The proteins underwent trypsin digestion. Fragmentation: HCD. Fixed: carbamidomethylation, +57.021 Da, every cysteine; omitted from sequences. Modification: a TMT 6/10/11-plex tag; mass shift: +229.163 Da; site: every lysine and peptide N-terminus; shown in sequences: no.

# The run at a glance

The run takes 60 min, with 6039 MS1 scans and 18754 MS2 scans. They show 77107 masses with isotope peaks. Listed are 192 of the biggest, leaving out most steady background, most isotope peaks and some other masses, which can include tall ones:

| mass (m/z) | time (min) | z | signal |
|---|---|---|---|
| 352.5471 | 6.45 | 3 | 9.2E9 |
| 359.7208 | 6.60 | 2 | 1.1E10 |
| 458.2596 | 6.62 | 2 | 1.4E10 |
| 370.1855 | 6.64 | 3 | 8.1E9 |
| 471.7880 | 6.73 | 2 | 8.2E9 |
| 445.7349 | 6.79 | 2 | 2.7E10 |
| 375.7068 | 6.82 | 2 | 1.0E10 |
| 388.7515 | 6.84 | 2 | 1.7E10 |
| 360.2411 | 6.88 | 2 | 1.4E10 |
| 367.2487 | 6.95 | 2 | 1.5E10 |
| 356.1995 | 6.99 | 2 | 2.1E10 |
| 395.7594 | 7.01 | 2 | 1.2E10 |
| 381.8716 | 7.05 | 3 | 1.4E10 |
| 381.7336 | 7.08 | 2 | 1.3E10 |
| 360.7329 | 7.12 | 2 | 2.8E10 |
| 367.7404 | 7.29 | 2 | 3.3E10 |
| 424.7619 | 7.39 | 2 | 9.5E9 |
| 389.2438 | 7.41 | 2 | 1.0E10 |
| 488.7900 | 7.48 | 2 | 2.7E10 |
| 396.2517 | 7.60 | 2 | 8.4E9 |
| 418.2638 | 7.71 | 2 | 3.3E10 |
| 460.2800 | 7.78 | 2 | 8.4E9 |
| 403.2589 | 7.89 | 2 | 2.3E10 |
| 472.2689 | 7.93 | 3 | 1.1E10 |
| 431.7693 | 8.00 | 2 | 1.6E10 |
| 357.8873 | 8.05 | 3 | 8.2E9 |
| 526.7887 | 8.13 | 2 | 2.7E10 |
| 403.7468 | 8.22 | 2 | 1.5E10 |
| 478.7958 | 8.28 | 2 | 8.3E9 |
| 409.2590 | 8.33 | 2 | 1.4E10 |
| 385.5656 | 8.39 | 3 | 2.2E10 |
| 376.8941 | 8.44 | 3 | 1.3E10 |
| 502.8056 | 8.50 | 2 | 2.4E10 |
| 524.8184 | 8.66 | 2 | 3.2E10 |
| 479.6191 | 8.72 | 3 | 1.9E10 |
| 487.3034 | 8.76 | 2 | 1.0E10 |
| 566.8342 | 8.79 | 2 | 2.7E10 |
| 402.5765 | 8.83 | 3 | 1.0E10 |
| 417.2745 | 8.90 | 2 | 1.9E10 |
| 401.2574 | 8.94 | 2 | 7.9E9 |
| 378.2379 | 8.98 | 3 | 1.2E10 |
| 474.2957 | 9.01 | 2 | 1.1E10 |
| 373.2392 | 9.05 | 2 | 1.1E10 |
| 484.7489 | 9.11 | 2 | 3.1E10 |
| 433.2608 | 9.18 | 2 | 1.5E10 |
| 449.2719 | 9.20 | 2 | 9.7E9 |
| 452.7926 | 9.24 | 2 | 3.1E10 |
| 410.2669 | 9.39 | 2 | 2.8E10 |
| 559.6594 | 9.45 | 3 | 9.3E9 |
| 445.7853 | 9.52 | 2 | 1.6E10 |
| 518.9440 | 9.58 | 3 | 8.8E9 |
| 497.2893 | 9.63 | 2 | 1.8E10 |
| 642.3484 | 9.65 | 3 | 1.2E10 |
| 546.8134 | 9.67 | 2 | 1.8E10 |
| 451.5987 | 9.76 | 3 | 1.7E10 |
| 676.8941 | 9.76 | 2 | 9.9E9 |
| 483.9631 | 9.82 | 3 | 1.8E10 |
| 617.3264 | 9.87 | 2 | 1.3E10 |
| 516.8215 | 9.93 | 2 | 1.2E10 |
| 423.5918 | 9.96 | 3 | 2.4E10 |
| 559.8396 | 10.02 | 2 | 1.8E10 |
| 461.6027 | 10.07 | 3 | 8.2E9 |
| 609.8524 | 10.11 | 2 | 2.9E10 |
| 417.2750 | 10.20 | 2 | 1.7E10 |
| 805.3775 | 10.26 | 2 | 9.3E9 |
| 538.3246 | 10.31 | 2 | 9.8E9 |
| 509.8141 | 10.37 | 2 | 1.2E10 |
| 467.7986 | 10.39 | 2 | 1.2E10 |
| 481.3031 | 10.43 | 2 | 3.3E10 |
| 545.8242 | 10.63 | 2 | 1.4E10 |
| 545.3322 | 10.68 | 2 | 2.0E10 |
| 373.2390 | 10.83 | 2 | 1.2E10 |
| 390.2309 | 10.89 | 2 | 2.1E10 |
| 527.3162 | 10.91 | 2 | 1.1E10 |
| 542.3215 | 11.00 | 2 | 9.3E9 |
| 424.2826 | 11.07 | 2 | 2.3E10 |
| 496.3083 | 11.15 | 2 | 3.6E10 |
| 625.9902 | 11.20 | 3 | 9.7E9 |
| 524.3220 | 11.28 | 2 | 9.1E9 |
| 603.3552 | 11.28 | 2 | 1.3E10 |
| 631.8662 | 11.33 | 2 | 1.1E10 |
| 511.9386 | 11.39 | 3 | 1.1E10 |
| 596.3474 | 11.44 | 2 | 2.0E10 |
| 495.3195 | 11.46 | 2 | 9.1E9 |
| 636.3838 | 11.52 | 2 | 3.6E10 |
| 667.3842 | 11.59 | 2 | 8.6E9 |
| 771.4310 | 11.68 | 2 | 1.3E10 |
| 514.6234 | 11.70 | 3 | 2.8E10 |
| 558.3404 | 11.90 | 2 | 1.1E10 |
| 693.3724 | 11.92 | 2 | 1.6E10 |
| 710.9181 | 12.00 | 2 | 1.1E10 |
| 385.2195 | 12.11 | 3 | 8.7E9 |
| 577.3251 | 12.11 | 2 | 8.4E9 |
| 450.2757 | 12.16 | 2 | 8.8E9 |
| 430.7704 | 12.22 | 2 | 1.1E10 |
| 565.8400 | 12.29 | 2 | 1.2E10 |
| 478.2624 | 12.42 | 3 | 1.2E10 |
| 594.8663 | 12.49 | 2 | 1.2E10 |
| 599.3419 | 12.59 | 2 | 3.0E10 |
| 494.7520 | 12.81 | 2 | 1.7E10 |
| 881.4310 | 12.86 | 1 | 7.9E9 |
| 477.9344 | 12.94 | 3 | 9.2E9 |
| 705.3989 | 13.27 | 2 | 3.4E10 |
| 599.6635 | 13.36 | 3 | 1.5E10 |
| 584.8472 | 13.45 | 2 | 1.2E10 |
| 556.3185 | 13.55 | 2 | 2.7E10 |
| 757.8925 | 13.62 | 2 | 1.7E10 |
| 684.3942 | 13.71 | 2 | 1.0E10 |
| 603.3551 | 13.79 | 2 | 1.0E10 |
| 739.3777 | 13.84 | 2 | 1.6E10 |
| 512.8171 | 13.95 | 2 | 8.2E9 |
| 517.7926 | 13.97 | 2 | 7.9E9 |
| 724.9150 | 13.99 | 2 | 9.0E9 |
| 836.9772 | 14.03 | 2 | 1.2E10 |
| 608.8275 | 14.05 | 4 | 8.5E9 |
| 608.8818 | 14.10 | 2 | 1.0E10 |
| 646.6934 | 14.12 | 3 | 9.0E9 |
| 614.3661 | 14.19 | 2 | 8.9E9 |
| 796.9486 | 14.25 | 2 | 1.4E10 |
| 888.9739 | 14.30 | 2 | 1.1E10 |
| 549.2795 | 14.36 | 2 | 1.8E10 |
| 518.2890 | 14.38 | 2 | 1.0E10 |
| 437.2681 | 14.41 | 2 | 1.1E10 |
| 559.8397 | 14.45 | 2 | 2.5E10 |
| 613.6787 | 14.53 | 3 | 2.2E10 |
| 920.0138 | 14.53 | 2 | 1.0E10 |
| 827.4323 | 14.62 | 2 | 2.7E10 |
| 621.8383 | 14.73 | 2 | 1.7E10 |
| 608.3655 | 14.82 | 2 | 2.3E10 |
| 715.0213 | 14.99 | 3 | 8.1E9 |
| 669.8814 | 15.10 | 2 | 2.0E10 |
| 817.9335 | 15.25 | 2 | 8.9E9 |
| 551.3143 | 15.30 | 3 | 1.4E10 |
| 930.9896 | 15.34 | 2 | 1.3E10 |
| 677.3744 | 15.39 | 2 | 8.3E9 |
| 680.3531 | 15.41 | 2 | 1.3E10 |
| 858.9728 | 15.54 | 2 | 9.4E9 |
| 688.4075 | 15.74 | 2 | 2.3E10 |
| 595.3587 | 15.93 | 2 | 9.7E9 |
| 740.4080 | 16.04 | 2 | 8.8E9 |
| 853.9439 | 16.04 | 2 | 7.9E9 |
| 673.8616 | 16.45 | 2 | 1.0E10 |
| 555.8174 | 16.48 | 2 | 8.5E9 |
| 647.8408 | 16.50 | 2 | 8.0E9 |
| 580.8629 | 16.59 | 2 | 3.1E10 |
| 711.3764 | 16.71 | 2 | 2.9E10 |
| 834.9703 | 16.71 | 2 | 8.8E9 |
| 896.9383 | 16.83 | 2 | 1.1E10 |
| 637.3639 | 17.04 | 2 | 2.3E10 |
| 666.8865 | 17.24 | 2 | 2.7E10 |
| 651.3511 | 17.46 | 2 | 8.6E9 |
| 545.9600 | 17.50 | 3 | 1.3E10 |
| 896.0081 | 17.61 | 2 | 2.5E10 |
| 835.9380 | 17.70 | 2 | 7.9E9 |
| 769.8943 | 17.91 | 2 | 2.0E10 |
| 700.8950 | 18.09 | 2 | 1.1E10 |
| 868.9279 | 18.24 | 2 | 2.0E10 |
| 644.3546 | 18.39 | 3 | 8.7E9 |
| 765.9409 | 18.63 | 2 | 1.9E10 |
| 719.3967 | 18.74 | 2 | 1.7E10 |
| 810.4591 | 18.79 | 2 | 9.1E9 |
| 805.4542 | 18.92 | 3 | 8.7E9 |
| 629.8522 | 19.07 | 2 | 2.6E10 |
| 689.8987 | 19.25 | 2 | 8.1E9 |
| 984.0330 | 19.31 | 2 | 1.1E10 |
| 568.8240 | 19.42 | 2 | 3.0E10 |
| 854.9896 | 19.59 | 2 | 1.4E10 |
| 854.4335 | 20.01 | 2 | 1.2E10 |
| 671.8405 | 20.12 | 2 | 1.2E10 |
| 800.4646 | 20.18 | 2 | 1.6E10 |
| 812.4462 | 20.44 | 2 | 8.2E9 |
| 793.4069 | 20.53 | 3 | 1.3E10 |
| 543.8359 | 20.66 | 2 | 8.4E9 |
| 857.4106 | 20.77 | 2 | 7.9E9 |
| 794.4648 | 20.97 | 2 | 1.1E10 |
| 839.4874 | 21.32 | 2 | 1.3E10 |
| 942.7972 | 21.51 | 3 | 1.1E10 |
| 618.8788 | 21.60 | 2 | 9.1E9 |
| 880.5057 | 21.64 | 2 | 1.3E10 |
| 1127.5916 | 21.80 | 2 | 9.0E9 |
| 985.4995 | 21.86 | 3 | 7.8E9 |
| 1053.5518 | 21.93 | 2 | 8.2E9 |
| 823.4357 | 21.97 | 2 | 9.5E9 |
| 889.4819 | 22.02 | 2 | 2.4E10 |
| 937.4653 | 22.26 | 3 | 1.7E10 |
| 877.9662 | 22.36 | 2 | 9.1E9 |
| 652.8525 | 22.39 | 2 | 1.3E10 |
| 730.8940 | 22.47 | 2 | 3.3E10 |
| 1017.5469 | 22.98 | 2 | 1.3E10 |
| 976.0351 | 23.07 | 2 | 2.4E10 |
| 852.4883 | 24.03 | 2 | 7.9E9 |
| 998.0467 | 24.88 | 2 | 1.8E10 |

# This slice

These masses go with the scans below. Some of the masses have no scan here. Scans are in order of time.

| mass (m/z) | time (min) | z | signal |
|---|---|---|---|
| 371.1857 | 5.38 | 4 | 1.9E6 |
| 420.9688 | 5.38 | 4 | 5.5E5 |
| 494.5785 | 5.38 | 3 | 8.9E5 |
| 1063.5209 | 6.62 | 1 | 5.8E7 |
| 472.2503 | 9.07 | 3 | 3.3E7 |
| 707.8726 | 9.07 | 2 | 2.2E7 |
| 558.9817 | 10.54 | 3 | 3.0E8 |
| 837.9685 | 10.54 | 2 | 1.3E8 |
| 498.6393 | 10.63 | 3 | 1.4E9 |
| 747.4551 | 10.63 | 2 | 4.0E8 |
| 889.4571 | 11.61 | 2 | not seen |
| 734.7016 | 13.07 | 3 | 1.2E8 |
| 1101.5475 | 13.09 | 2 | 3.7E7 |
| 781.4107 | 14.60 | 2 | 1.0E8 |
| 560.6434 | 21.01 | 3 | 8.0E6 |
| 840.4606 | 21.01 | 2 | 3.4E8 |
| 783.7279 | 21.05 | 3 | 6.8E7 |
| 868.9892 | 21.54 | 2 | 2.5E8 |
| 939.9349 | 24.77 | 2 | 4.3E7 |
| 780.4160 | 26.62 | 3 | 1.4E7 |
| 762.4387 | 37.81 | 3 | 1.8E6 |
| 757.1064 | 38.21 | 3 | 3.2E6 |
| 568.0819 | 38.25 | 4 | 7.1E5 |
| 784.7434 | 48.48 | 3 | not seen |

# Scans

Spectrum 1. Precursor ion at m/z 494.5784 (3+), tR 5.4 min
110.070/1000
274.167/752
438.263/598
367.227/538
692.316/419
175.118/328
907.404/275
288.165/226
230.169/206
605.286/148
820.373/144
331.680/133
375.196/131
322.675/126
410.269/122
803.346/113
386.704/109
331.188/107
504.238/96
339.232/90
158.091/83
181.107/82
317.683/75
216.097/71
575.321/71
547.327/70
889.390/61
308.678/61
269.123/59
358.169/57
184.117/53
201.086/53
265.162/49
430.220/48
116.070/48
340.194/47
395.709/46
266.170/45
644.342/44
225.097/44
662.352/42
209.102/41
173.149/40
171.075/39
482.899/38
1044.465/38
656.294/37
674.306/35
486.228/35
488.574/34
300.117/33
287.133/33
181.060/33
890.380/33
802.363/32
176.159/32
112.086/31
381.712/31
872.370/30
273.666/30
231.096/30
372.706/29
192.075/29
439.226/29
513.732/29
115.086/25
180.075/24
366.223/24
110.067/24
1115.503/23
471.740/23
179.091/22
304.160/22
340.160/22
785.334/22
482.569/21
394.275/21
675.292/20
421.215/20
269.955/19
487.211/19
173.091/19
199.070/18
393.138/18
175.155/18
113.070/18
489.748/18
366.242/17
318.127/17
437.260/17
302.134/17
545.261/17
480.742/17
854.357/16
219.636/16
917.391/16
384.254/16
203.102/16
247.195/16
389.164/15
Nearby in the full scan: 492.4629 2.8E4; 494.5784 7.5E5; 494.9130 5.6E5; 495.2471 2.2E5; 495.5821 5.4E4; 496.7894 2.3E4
Fragment annotation:
- y(1), 175.118
- y(2), 304.160
- y(3), 375.196
- y(4), 504.238
- y(5), 605.286
- y(6), 692.316
- y(7), 820.373
- y(8), 907.404
- y(9), 1044.465
- y(10), 1115.503
- b(1), 367.227
- b(1)++, 184.117
- b(2), 438.263
- b(2)++, 219.636
- b(3), 575.321
- b(3)++, 288.165
- b(4), 662.352
- b(4)++, 331.680
- b(5)++, 395.709
- b(6)++, 439.226
- b(7)++, 489.748
- y(1)-NH3, 158.091
- y(2)-NH3, 287.133
- y(3)-NH3, 358.169
- y(4)-H2O, 486.228
- y(4)-NH3, 487.211
- y(6)-H2O, 674.306
- y(6)-NH3, 675.292
- y(7)-H2O, 802.363
- y(7)-NH3, 803.346
- y(8)-H2O, 889.390
- y(8)-NH3, 890.380
- y(9)-H2O++, 513.732
- b(4)-H2O, 644.342
- b(4)-H2O++, 322.675
- b(5)-H2O++, 386.704
- b(6)-H2O++, 430.220
- b(7)-H2O++, 480.742
- b(8)-H2O++, 545.261
- a(1), 339.232
- a(2), 410.269
- a(3), 547.327
- parent-H2O+++, 488.574
- internal EA-CO, 173.091
- internal AH-CO, 181.107
- internal EA, 201.086
- internal TE-CO, 203.102
- internal AH, 209.102
- internal SQ, 216.097
- internal HS, 225.097
- internal TE, 231.096
- internal STE-H2O, 300.117
- internal TEA, 302.134
- internal STE, 318.127
- internal STEA, 389.164
- imm H, 110.070
- imm R-NH3, 112.086
- tag ion, 230.169
Proposed peptides:
1. HAHSQSTEAER | confident, 99%

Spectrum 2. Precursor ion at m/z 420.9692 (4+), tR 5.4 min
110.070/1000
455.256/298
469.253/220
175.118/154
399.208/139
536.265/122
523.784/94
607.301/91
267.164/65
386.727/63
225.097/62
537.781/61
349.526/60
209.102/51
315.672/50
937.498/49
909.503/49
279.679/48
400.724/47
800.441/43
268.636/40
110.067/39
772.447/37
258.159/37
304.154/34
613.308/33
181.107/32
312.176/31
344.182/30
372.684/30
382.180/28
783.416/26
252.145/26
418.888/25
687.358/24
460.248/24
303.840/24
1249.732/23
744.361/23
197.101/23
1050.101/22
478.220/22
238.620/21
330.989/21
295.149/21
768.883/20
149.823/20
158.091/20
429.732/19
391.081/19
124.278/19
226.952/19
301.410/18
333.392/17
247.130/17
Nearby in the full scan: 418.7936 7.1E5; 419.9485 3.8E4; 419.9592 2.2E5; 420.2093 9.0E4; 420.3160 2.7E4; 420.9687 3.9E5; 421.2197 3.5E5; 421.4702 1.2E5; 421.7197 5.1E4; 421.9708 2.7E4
Fragment annotation:
- y(1), 175.118
- y(2), 312.176
- y(3), 399.208
- y(4), 536.265
- y(4)++, 268.636
- y(5), 607.301
- y(5)++, 304.154
- y(6), 744.361
- y(6)++, 372.684
- b(2)++, 258.159
- b(3)++, 315.672
- b(4), 687.358
- b(4)++, 344.182
- b(5), 800.441
- b(5)++, 400.724
- b(6), 937.498
- b(6)++, 469.253
- b(7)++, 537.781
- y(1)-NH3, 158.091
- y(2)-NH3, 295.149
- y(3)-NH3, 382.180
- b(3)-NH3, 613.308
- b(5)-NH3, 783.416
- b(6)-H2O++, 460.248
- a(5), 772.447
- a(6), 909.503
- internal HA-CO, 181.107
- internal HS-CO, 197.101
- internal HA, 209.102
- internal HS, 225.097
- imm H, 110.070
Proposed peptides:
1. ERDGLHHAHSHR | confident, 99%

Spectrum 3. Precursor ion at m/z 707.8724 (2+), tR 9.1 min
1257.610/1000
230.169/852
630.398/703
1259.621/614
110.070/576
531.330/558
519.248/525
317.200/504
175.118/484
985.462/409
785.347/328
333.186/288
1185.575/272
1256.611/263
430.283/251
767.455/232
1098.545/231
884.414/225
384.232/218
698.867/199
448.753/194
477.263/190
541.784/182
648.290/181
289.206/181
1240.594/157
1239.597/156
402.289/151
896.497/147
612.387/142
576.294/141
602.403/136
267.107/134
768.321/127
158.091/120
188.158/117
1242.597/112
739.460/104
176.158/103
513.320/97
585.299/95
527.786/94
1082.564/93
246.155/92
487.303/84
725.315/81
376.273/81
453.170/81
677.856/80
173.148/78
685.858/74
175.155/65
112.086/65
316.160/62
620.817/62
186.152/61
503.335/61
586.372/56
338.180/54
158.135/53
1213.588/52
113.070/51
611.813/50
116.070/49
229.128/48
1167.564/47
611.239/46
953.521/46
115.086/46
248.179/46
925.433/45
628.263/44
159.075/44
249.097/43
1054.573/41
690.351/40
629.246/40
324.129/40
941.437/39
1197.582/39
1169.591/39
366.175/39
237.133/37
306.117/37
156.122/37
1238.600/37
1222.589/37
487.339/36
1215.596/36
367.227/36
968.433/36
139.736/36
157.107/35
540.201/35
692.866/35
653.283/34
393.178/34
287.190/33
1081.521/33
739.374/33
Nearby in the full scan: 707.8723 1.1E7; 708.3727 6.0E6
Fragment annotation:
- y(1), 175.118
- y(2), 246.155
- y(3), 333.186
- y(5), 519.248
- y(6), 648.290
- y(7), 785.347
- y(7)++, 393.178
- y(8), 884.414
- y(9), 985.462
- y(10), 1098.545
- b(1), 317.200
- b(2), 430.283
- b(3), 531.330
- b(4), 630.398
- b(5), 767.455
- b(5)++, 384.232
- b(6), 896.497
- b(6)++, 448.753
- b(7), 953.521
- b(7)++, 477.263
- b(8), 1082.564
- b(8)++, 541.784
- b(9), 1169.591
- b(9)++, 585.299
- b(10)++, 620.817
- y(1)-H2O, 157.107
- y(1)-NH3, 158.091
- y(2)-NH3, 229.128
- y(3)-NH3, 316.160
- y(7)-NH3, 768.321
- y(9)-NH3, 968.433
- y(10)-NH3, 1081.521
- b(3)-H2O, 513.320
- b(4)-H2O, 612.387
- b(9)-H2O++, 576.294
- b(10)-H2O++, 611.813
- a(1), 289.206
- a(2), 402.289
- a(3), 503.335
- a(4), 602.403
- a(5), 739.460
- parent-H2O++, 698.867
- internal SA, 159.075
- internal VH, 237.133
- internal HE-H2O, 249.097
- internal HE, 267.107
- internal HEG-H2O, 306.117
- internal HEG, 324.129
- internal TVH, 338.180
- internal VHE, 366.175
- internal HEGE, 453.170
- imm H, 110.070
- imm R-NH3, 112.086
- tag ion, 230.169
Proposed peptides:
1. SITVHEGESAR | confident, 99%

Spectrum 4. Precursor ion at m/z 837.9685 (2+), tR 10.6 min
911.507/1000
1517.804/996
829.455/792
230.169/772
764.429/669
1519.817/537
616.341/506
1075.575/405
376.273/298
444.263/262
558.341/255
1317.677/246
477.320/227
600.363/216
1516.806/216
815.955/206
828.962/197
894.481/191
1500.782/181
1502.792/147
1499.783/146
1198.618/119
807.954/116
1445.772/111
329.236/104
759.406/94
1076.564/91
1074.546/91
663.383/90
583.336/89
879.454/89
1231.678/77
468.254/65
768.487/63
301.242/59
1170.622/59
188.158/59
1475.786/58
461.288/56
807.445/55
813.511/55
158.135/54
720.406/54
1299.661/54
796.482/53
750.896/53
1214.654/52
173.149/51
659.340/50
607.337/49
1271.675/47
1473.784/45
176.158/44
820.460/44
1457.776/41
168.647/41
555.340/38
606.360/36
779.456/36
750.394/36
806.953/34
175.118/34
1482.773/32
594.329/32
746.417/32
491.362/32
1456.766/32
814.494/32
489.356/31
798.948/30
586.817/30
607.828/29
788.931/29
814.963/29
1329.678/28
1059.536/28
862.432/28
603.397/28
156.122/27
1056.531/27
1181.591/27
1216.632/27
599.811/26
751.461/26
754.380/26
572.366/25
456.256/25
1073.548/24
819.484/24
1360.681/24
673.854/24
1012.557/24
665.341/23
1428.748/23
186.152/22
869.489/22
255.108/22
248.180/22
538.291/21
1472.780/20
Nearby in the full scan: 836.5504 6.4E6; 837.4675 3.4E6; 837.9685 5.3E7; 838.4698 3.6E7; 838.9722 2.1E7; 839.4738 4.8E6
Fragment annotation:
- y(1), 376.273
- y(2), 477.320
- y(3), 606.360
- y(4), 663.383
- y(5), 764.429
- y(6), 879.454
- y(8), 1075.575
- y(8)++, 538.291
- y(9), 1231.678
- y(9)++, 616.341
- y(10)++, 673.854
- b(1), 329.236
- b(2), 444.263
- b(3), 600.363
- b(5), 796.482
- b(6), 911.507
- b(6)++, 456.256
- b(7), 1012.557
- b(9), 1198.618
- b(9)++, 599.811
- b(10), 1299.661
- y(5)-H2O, 746.417
- y(6)-NH3, 862.432
- y(9)-NH3, 1214.654
- y(9)-H2O++, 607.337
- y(9)-NH3++, 607.828
- y(10)-NH3, 1329.678
- y(10)-NH3++, 665.341
- b(3)-NH3, 583.336
- b(5)-NH3, 779.456
- b(6)-NH3, 894.481
- b(9)-NH3, 1181.591
- a(1), 301.242
- a(3), 572.366
- a(5), 768.487
- a(9), 1170.622
- a(10), 1271.675
- parent-H2O++, 828.962
- parent-NH3++, 829.455
- internal DRPV, 468.254
- tag ion, 230.169
Proposed peptides:
1. VDRPVDTGETK | confident, 99%

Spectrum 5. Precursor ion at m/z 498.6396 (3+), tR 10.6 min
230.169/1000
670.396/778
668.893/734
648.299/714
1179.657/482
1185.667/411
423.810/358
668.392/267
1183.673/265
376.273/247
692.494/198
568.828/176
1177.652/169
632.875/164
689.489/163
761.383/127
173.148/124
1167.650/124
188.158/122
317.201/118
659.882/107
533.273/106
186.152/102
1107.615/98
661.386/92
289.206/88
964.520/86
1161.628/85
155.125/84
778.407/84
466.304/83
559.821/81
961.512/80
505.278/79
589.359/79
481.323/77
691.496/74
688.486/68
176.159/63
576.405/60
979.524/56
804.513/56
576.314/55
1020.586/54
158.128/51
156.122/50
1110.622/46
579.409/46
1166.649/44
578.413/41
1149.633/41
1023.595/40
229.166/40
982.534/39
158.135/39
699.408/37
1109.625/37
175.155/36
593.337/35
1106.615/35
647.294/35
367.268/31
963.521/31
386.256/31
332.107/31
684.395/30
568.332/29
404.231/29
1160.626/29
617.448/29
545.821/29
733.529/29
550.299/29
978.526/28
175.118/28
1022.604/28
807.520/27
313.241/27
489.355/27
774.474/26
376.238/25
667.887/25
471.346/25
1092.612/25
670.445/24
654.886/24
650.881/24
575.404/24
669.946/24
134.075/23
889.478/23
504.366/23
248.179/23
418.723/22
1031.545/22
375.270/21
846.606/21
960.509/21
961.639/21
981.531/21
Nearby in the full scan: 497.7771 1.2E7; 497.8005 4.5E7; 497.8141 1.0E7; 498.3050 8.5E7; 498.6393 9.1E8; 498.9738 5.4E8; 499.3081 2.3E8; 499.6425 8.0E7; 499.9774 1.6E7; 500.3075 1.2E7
Fragment annotation:
- y(1), 376.273
- y(2), 733.529
- y(2)++, 367.268
- y(3), 846.606
- y(3)++, 423.810
- y(4), 961.639
- y(4)++, 481.323
- y(6)++, 589.359
- b(1), 317.201
- b(2), 404.231
- b(3), 533.273
- b(4), 648.299
- b(5), 761.383
- b(6)++, 559.821
- a(1), 289.206
- a(2), 376.238
- a(3), 505.278
- internal SED, 332.107
- tag ion, 230.169
Proposed peptides:
1. SSEDLKK | confident, 99%

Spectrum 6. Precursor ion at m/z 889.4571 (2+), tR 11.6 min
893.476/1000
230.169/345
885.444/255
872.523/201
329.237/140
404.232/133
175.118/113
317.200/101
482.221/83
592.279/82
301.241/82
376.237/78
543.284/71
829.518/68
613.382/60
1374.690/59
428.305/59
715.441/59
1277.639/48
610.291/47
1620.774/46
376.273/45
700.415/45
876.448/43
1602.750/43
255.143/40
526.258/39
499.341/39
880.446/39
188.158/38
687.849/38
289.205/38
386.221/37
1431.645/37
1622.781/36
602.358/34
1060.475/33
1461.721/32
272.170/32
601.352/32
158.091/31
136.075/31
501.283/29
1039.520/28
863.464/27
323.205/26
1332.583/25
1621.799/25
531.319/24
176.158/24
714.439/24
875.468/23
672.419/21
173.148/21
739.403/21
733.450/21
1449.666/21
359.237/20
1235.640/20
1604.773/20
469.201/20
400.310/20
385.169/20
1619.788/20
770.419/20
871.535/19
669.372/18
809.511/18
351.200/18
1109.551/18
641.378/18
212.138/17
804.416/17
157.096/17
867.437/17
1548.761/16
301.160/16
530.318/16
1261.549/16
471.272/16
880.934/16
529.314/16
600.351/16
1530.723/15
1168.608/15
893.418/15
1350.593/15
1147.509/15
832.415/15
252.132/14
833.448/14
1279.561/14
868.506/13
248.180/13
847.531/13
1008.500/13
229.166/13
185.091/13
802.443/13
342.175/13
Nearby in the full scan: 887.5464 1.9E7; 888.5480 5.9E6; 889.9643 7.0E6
Fragment annotation:
- y(1), 175.118
- y(2), 272.170
- y(5), 543.284
- y(7), 739.403
- y(9), 893.476
- y(10), 1008.500
- y(11), 1109.551
- y(13), 1277.639
- y(14), 1374.690
- y(14)++, 687.849
- y(15), 1461.721
- b(1), 317.200
- b(2), 404.232
- b(3), 501.283
- b(5), 669.372
- b(6), 770.419
- b(7), 885.444
- b(9), 1039.520
- b(11), 1235.640
- y(1)-NH3, 158.091
- y(2)-NH3, 255.143
- y(3)-NH3, 342.175
- y(5)-NH3, 526.258
- y(9)-H2O, 875.468
- y(9)-NH3, 876.448
- b(2)-H2O, 386.221
- b(7)-H2O, 867.437
- a(1), 289.205
- a(2), 376.237
- a(5), 641.378
- internal SP-CO, 157.096
- internal SP, 185.091
- internal PGP, 252.132
- internal PGPV, 351.200
- internal PATD, 385.169
- internal PPATD, 482.221
- tag ion, 230.169
Proposed peptides:
1. SSPPATDPGPVPSSPR | confident, 99%

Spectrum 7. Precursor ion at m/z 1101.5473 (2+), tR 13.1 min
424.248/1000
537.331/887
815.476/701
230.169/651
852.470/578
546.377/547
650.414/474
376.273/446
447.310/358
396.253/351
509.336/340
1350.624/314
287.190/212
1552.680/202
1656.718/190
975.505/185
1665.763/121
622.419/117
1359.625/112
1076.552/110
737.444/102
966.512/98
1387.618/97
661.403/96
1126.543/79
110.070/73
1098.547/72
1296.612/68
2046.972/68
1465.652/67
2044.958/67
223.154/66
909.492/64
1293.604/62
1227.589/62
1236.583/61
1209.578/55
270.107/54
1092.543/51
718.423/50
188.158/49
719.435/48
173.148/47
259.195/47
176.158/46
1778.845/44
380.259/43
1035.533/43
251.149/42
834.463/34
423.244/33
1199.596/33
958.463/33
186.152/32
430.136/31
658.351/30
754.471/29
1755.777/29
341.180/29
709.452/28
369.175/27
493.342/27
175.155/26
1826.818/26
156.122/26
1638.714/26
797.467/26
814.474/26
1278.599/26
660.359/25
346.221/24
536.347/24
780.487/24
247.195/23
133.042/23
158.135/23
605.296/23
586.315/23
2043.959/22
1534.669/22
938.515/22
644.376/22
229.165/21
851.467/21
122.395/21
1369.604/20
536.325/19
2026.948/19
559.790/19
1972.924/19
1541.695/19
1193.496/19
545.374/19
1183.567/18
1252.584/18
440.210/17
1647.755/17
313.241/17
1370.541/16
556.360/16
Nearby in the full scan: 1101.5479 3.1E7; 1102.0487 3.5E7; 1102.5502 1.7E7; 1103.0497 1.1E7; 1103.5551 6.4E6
Fragment annotation:
- y(1), 376.273
- y(2), 447.310
- y(3), 546.377
- y(4), 661.403
- y(5), 718.423
- y(6), 815.476
- y(7), 975.505
- y(8), 1076.552
- y(9), 1236.583
- y(10), 1293.604
- y(11), 1350.624
- y(12), 1465.652
- y(13), 1552.680
- y(14), 1665.763
- y(15), 1778.845
- y(16)++, 958.463
- b(1), 287.190
- b(2), 424.248
- b(3), 537.331
- b(4), 650.414
- b(5), 737.444
- b(6), 852.470
- b(7), 909.492
- b(8), 966.512
- b(9), 1126.543
- b(10), 1227.589
- b(11), 1387.618
- b(13), 1541.695
- b(14), 1656.718
- b(15), 1755.777
- b(16), 1826.818
- y(4)-NH3, 644.376
- y(6)-H2O, 797.467
- y(13)-H2O, 1534.669
- y(14)-H2O, 1647.755
- b(5)-H2O, 719.435
- b(6)-H2O, 834.463
- b(10)-H2O, 1209.578
- b(10)-H2O++, 605.296
- b(11)-H2O, 1369.604
- b(14)-H2O, 1638.714
- a(1), 259.195
- a(2), 396.253
- a(3), 509.336
- a(4), 622.419
- a(5), 709.452
- a(8), 938.515
- a(9), 1098.547
- a(10), 1199.596
- a(11), 1359.625
- parent-H2O++, 1092.543
- internal HI-CO, 223.154
- internal HI, 251.149
- internal PGD, 270.107
- internal PGDV, 369.175
- internal CPGD, 430.136
- internal PGDVA, 440.210
- imm H, 110.070
- imm C(cam), 133.042
- tag ion, 230.169
Proposed peptides:
1. GHIISDGGCTCPGDVAK | confident, 99%

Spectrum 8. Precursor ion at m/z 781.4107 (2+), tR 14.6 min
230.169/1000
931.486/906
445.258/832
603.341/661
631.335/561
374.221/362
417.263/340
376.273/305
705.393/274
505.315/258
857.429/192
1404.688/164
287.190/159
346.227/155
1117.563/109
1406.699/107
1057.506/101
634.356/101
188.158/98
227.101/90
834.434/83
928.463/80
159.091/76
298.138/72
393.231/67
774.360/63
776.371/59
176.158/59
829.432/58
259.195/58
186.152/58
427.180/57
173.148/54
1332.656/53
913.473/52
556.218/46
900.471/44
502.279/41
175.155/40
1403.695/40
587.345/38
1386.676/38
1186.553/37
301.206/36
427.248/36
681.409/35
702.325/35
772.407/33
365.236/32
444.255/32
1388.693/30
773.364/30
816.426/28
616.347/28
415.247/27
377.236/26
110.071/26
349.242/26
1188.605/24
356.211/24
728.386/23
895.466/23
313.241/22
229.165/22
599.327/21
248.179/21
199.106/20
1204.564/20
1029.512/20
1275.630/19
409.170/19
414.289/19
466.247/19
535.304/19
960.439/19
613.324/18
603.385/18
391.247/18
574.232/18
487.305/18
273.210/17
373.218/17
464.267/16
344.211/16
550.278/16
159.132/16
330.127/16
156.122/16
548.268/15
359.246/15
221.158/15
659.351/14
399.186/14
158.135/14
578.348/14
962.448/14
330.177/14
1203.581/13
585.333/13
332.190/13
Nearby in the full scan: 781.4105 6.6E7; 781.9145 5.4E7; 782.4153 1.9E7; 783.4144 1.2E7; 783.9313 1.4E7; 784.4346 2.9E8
Fragment annotation:
- y(1), 376.273
- y(2), 505.315
- y(3), 634.356
- y(4), 705.393
- y(5), 834.434
- y(6), 931.486
- y(6)++, 466.247
- y(7), 1117.563
- y(8), 1188.605
- y(9), 1275.630
- b(1), 287.190
- b(2), 374.221
- b(3), 445.258
- b(4), 631.335
- b(5), 728.386
- b(6), 857.429
- b(7), 928.463
- b(8), 1057.506
- b(9), 1186.553
- y(1)-NH3, 359.246
- y(2)-H2O, 487.305
- y(3)-H2O, 616.347
- y(5)-H2O, 816.426
- y(6)-H2O, 913.473
- y(7)-H2O++, 550.278
- b(2)-H2O, 356.211
- b(3)-H2O, 427.248
- b(4)-H2O, 613.324
- a(1), 259.195
- a(2), 346.227
- a(3), 417.263
- a(4), 603.341
- a(6), 829.432
- a(7), 900.471
- a(8), 1029.512
- parent-H2O++, 772.407
- internal PE-CO, 199.106
- internal PE, 227.101
- internal PEA, 298.138
- internal EAE, 330.127
- internal PEAE, 427.180
- internal PEAEE, 556.218
- imm W, 159.091
- tag ion, 230.169
Proposed peptides:
1. GSAWPEAEEK | confident, 99%

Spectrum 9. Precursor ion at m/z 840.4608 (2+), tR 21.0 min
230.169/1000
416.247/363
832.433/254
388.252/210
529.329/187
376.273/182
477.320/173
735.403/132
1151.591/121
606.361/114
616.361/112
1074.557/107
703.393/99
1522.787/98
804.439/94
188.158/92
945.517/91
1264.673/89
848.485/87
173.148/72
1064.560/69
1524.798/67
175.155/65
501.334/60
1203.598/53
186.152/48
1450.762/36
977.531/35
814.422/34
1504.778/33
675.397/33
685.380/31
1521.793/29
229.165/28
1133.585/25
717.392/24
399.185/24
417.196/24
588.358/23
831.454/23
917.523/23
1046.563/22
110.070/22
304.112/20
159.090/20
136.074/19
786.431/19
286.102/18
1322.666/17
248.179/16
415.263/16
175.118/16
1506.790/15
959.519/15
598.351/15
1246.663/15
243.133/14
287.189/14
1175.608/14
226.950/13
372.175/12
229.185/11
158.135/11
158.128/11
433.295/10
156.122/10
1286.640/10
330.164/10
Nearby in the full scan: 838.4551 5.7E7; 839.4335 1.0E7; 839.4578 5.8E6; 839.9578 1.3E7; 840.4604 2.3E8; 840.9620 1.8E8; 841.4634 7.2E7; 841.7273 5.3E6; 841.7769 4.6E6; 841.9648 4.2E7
Fragment annotation:
- y(1), 376.273
- y(2), 477.320
- y(3), 606.361
- y(4), 735.403
- y(5), 848.485
- y(6), 977.531
- y(7), 1064.560
- y(8), 1151.591
- y(9), 1264.673
- b(1), 416.247
- b(2), 529.329
- b(3), 616.361
- b(4), 703.393
- b(5), 832.433
- b(6), 945.517
- b(7), 1074.557
- b(8), 1203.598
- y(4)-H2O, 717.392
- y(6)-H2O, 959.519
- y(8)-H2O, 1133.585
- y(9)-H2O, 1246.663
- b(3)-H2O, 598.351
- b(4)-H2O, 685.380
- b(5)-H2O, 814.422
- b(9)-H2O, 1286.640
- a(1), 388.252
- a(2), 501.334
- a(4), 675.397
- a(5), 804.439
- a(6), 917.523
- a(7), 1046.563
- a(8), 1175.608
- parent-H2O++, 831.454
- internal EI, 243.133
- internal SSE-H2O, 286.102
- internal SSE, 304.112
- internal SEI, 330.164
- internal EIE, 372.175
- internal LSSE, 417.196
- imm W, 159.090
- tag ion, 230.169
Proposed peptides:
1. WLSSEIEETK | confident, 99%

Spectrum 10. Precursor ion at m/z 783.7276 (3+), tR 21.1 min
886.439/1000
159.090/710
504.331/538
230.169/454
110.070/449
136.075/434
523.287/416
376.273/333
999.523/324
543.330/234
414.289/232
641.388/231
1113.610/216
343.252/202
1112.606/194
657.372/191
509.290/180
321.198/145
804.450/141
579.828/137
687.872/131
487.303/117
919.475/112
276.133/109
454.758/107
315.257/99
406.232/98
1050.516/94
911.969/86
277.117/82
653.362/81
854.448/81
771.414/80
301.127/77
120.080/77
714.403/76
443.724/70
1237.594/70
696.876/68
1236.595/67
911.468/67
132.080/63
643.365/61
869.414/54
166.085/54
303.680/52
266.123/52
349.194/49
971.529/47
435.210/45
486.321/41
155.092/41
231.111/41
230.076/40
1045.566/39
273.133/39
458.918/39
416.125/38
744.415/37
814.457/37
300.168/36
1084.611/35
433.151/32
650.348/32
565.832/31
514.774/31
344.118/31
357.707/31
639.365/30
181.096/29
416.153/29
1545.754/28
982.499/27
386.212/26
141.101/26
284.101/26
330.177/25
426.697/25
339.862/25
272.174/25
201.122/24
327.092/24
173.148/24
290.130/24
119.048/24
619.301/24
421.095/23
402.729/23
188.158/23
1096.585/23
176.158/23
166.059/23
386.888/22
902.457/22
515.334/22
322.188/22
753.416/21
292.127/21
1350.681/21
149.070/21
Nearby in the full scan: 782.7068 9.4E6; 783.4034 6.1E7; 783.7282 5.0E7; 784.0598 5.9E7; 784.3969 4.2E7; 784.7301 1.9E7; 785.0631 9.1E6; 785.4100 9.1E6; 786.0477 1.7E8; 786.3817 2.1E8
Fragment annotation:
- y(1), 166.085
- b(3), 643.365
- b(3)++, 322.188
- b(4), 714.403
- b(4)++, 357.707
- b(5)++, 406.232
- b(6)++, 454.758
- b(7), 1045.566
- b(7)++, 523.287
- b(8)++, 579.828
- b(9)++, 653.362
- b(10)++, 696.876
- b(11)++, 753.416
- b(13)++, 854.448
- b(14)++, 911.468
- y(2)-H2O, 276.133
- y(2)-NH3, 277.117
- b(4)-NH3++, 349.194
- b(7)-NH3++, 514.774
- b(10)-H2O++, 687.872
- b(11)-H2O++, 744.415
- b(14)-H2O++, 902.457
- imm H, 110.070
- imm F, 120.080
- imm Y, 136.075
- tag ion, 230.169
- b(14)++ isotope, 911.969
Proposed peptides:
1. RQEAPPHIFSISDNAYQF | confident, 99%

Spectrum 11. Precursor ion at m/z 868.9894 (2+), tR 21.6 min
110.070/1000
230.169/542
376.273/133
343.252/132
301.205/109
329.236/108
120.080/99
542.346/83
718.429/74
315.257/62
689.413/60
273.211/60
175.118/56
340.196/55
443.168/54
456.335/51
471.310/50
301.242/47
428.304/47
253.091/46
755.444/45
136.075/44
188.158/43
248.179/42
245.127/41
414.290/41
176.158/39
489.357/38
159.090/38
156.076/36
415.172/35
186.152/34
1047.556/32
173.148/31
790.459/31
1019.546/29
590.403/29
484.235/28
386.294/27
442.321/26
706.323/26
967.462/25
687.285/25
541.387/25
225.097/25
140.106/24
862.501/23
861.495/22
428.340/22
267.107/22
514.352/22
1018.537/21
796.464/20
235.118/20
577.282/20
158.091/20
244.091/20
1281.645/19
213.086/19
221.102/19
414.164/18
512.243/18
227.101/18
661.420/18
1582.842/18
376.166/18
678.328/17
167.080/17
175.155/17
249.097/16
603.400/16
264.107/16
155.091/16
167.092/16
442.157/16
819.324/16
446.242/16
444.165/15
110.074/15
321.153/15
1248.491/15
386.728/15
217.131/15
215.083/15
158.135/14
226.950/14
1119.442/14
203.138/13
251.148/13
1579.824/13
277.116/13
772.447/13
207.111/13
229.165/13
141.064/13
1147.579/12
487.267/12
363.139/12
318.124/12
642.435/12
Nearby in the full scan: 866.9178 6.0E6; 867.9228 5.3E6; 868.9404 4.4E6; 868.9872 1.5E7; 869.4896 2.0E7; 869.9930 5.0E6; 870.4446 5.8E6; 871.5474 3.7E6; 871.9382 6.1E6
Fragment annotation:
- y(1), 376.273
- y(2), 489.357
- y(3), 590.403
- y(7), 1019.546
- y(9), 1281.645
- b(1), 343.252
- b(2), 456.335
- b(3), 603.400
- b(4), 718.429
- b(7), 1018.537
- b(8), 1147.579
- a(1), 315.257
- a(2), 428.340
- imm F, 120.080
- tag ion, 230.169
Proposed peptides:
1. LIFDGNEETLK | confident, 99%

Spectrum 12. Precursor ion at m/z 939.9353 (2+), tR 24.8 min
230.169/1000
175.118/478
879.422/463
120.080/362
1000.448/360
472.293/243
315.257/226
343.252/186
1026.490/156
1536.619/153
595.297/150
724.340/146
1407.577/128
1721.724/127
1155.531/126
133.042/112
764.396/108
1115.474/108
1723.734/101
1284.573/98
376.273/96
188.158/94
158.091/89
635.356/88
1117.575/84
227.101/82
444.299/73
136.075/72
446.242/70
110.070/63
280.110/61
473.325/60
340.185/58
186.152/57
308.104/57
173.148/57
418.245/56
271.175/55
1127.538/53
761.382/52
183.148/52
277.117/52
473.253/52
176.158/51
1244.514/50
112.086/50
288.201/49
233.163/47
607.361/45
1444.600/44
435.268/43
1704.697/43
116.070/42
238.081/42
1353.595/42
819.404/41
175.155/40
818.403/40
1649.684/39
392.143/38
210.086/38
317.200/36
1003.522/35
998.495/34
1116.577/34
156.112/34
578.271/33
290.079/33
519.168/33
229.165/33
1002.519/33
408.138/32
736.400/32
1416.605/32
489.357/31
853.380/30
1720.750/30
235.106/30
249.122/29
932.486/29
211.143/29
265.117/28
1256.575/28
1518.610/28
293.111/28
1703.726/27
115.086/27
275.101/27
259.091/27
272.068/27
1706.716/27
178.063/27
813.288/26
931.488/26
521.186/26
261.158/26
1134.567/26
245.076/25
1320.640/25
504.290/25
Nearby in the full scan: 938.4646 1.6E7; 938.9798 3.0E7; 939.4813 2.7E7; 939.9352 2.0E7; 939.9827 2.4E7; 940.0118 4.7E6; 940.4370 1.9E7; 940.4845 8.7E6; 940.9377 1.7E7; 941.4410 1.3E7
Fragment annotation:
- y(1), 175.118
- y(2), 288.201
- y(3), 435.268
- y(4), 595.297
- y(5), 724.340
- y(6), 853.380
- y(7), 1000.448
- y(8), 1115.474
- y(9), 1244.514
- y(10), 1407.577
- y(11), 1536.619
- b(1), 343.252
- b(2), 472.293
- b(3), 635.356
- b(4), 764.396
- b(5), 879.422
- b(6), 1026.490
- b(7), 1155.531
- b(8), 1284.573
- b(9), 1444.600
- y(1)-NH3, 158.091
- y(2)-NH3, 271.175
- y(3)-NH3, 418.245
- y(4)-NH3, 578.271
- y(11)-H2O, 1518.610
- a(1), 315.257
- a(2), 444.299
- a(3), 607.361
- a(4), 736.400
- a(6), 998.495
- a(7), 1127.538
- a(8), 1256.575
- a(9), 1416.605
- internal FL-CO, 233.163
- internal ED, 245.076
- internal FE-CO, 249.122
- internal EE, 259.091
- internal FL, 261.158
- internal EY-CO, 265.117
- internal EC-H2O, 272.068
- internal EY-H2O, 275.101
- internal FE, 277.117
- internal CF-CO, 280.110
- internal EC, 290.079
- internal EY, 293.111
- internal CF, 308.104
- internal EDF, 392.143
- internal YED, 408.138
- internal EDFE, 521.186
- imm R-NH3, 112.086
- imm F, 120.080
- imm C(cam), 133.042
- imm Y, 136.075
- tag ion, 230.169
Proposed peptides:
1. IEYEDFEECFLR | confident, 99%

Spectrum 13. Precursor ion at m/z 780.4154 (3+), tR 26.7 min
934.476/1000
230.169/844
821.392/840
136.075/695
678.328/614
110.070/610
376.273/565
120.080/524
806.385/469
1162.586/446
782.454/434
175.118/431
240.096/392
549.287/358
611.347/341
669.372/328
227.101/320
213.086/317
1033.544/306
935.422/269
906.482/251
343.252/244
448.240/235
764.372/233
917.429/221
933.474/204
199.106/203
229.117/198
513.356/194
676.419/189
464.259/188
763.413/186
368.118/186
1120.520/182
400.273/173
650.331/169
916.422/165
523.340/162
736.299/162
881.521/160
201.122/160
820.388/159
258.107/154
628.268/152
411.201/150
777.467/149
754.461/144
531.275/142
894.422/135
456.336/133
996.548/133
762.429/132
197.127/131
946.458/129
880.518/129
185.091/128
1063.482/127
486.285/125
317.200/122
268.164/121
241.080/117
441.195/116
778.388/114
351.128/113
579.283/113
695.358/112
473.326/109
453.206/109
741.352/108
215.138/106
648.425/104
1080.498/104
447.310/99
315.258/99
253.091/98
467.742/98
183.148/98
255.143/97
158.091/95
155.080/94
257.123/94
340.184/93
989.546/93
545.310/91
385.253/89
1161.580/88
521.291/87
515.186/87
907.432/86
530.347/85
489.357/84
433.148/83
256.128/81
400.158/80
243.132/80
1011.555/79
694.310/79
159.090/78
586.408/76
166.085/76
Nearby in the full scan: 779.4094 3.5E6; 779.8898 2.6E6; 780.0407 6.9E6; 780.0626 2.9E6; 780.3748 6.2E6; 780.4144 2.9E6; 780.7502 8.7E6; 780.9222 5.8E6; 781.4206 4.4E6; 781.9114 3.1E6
Fragment annotation:
- y(1), 175.118
- y(3), 385.253
- y(5), 611.347
- y(8), 880.518
- y(9), 1011.555
- b(2), 400.273
- b(5), 669.372
- b(6), 782.454
- b(7), 881.521
- b(8), 996.548
- y(1)-NH3, 158.091
- y(2)-NH3, 255.143
- a(6), 754.461
- tag ion, 230.169
Proposed peptides:
1. GLPDGLVN[+0.9840]GSTSMVGIPELPR | fairly confident, 85%
2. something unlisted | doubtful, 15%

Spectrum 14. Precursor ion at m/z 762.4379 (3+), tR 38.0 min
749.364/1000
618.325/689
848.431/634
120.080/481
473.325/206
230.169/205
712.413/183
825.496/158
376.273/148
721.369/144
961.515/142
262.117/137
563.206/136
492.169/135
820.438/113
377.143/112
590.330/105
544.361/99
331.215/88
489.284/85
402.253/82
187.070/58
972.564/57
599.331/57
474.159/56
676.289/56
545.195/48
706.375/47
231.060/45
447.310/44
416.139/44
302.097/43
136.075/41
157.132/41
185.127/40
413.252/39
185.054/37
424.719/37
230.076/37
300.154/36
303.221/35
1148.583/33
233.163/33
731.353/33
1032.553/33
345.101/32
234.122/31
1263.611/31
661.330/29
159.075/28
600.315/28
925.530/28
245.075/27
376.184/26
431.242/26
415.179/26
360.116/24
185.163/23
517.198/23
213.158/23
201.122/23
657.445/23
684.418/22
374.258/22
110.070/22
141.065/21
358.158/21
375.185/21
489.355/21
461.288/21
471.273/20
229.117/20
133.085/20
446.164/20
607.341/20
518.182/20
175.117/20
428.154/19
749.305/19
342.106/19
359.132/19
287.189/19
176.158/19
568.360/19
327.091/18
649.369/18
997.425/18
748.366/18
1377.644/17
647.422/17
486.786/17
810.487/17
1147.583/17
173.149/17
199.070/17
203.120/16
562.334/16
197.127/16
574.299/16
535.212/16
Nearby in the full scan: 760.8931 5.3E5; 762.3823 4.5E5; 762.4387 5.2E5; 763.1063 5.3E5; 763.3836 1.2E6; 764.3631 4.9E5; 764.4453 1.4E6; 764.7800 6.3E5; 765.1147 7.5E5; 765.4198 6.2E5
Fragment annotation:
- y(1), 376.273
- y(2), 473.325
- y(3), 544.361
- y(4), 657.445
- b(4), 599.331
- b(5), 712.413
- b(6), 825.496
- b(7), 972.564
- y(6)-H2O++, 413.252
- a(5), 684.418
- imm F, 120.080
- tag ion, 230.169
Proposed peptides:
1. NAP[+15.9949]AIIFIDELDAIAPK | tentative, 40%
2. something unlisted | tentative, 60%

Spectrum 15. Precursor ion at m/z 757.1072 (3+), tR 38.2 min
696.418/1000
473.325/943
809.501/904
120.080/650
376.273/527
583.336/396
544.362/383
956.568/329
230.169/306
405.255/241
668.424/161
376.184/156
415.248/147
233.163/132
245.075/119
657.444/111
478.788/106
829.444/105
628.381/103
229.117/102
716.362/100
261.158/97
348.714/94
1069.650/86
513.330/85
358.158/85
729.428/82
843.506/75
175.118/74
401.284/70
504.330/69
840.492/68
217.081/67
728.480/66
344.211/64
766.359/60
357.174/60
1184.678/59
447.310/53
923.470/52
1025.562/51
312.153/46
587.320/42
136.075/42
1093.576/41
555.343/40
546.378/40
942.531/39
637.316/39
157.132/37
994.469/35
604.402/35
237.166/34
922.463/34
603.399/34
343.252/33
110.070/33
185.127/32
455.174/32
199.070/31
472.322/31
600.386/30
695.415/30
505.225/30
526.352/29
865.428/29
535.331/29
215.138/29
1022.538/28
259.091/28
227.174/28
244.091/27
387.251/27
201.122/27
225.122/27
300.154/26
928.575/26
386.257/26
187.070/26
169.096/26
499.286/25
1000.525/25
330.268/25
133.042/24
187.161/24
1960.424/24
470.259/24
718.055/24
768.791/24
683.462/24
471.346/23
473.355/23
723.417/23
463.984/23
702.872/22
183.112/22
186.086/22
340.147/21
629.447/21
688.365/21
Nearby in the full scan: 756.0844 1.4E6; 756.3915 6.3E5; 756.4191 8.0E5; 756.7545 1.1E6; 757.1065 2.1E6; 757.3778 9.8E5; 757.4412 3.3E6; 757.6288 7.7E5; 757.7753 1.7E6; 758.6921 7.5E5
Fragment annotation:
- y(1), 376.273
- y(2), 473.325
- y(2)++, 237.166
- y(3), 544.362
- y(4), 657.444
- y(5), 728.480
- y(6), 843.506
- b(1), 344.211
- b(2), 415.248
- b(4), 583.336
- b(5), 696.418
- b(6), 809.501
- b(7), 956.568
- b(8), 1069.650
- b(9), 1184.678
- y(3)-H2O, 526.352
- a(2), 387.251
- a(4), 555.343
- a(5), 668.424
- a(7), 928.575
- internal AI-CO, 157.132
- internal AP, 169.096
- internal AI, 185.127
- internal DA, 187.070
- internal ID-CO, 201.122
- internal DE-CO, 217.081
- internal II, 227.174
- internal ID, 229.117
- internal IF-CO, 233.163
- internal DE, 245.075
- internal IF, 261.158
- internal LDA, 300.154
- internal IDE-H2O, 340.147
- internal IDE, 358.158
- internal FID, 376.184
- internal FIDE, 505.225
- imm F, 120.080
- tag ion, 230.169
Proposed peptides:
1. NAPAIIFIDELDAIAPK | confident, 99%

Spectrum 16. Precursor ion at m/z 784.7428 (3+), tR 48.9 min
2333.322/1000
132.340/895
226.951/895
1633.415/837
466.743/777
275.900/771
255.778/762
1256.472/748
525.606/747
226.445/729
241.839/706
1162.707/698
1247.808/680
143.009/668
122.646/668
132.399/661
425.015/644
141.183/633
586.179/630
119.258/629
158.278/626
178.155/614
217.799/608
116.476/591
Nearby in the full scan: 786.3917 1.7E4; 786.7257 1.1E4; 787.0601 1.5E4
Fragment annotation: none
Proposed peptides: no reliable match

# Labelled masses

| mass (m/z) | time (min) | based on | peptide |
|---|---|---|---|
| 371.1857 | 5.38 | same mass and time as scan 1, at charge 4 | HAHSQSTEAER |
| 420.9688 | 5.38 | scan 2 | ERDGLHHAHSHR |
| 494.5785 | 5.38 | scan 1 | HAHSQSTEAER |
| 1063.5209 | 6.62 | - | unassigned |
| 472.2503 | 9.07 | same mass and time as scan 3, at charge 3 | SITVHEGESAR |
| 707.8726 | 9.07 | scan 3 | SITVHEGESAR |
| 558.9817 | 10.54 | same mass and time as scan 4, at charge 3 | VDRPVDTGETK |
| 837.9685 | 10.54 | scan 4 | VDRPVDTGETK |
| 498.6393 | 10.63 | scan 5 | SSEDLKK |
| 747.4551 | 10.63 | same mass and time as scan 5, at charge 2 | SSEDLKK |
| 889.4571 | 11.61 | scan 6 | SSPPATDPGPVPSSPR |
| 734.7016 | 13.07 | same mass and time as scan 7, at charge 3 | GHIISDGGCTCPGDVAK |
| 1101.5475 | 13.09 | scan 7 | GHIISDGGCTCPGDVAK |
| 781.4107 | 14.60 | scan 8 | GSAWPEAEEK |
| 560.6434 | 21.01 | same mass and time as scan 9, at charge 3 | WLSSEIEETK |
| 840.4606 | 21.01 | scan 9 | WLSSEIEETK |
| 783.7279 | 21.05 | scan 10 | RQEAPPHIFSISDNAYQF |
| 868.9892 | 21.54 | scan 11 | LIFDGNEETLK |
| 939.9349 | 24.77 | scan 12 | IEYEDFEECFLR |
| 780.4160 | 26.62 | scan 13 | GLPDGLVN[+0.9840]GSTSMVGIPELPR |
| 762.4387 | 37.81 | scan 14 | NAP[+15.9949]AIIFIDELDAIAPK (only a guess) |
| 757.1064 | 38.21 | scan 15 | NAPAIIFIDELDAIAPK |
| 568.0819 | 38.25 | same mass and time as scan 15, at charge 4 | NAPAIIFIDELDAIAPK |
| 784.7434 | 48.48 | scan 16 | unassigned |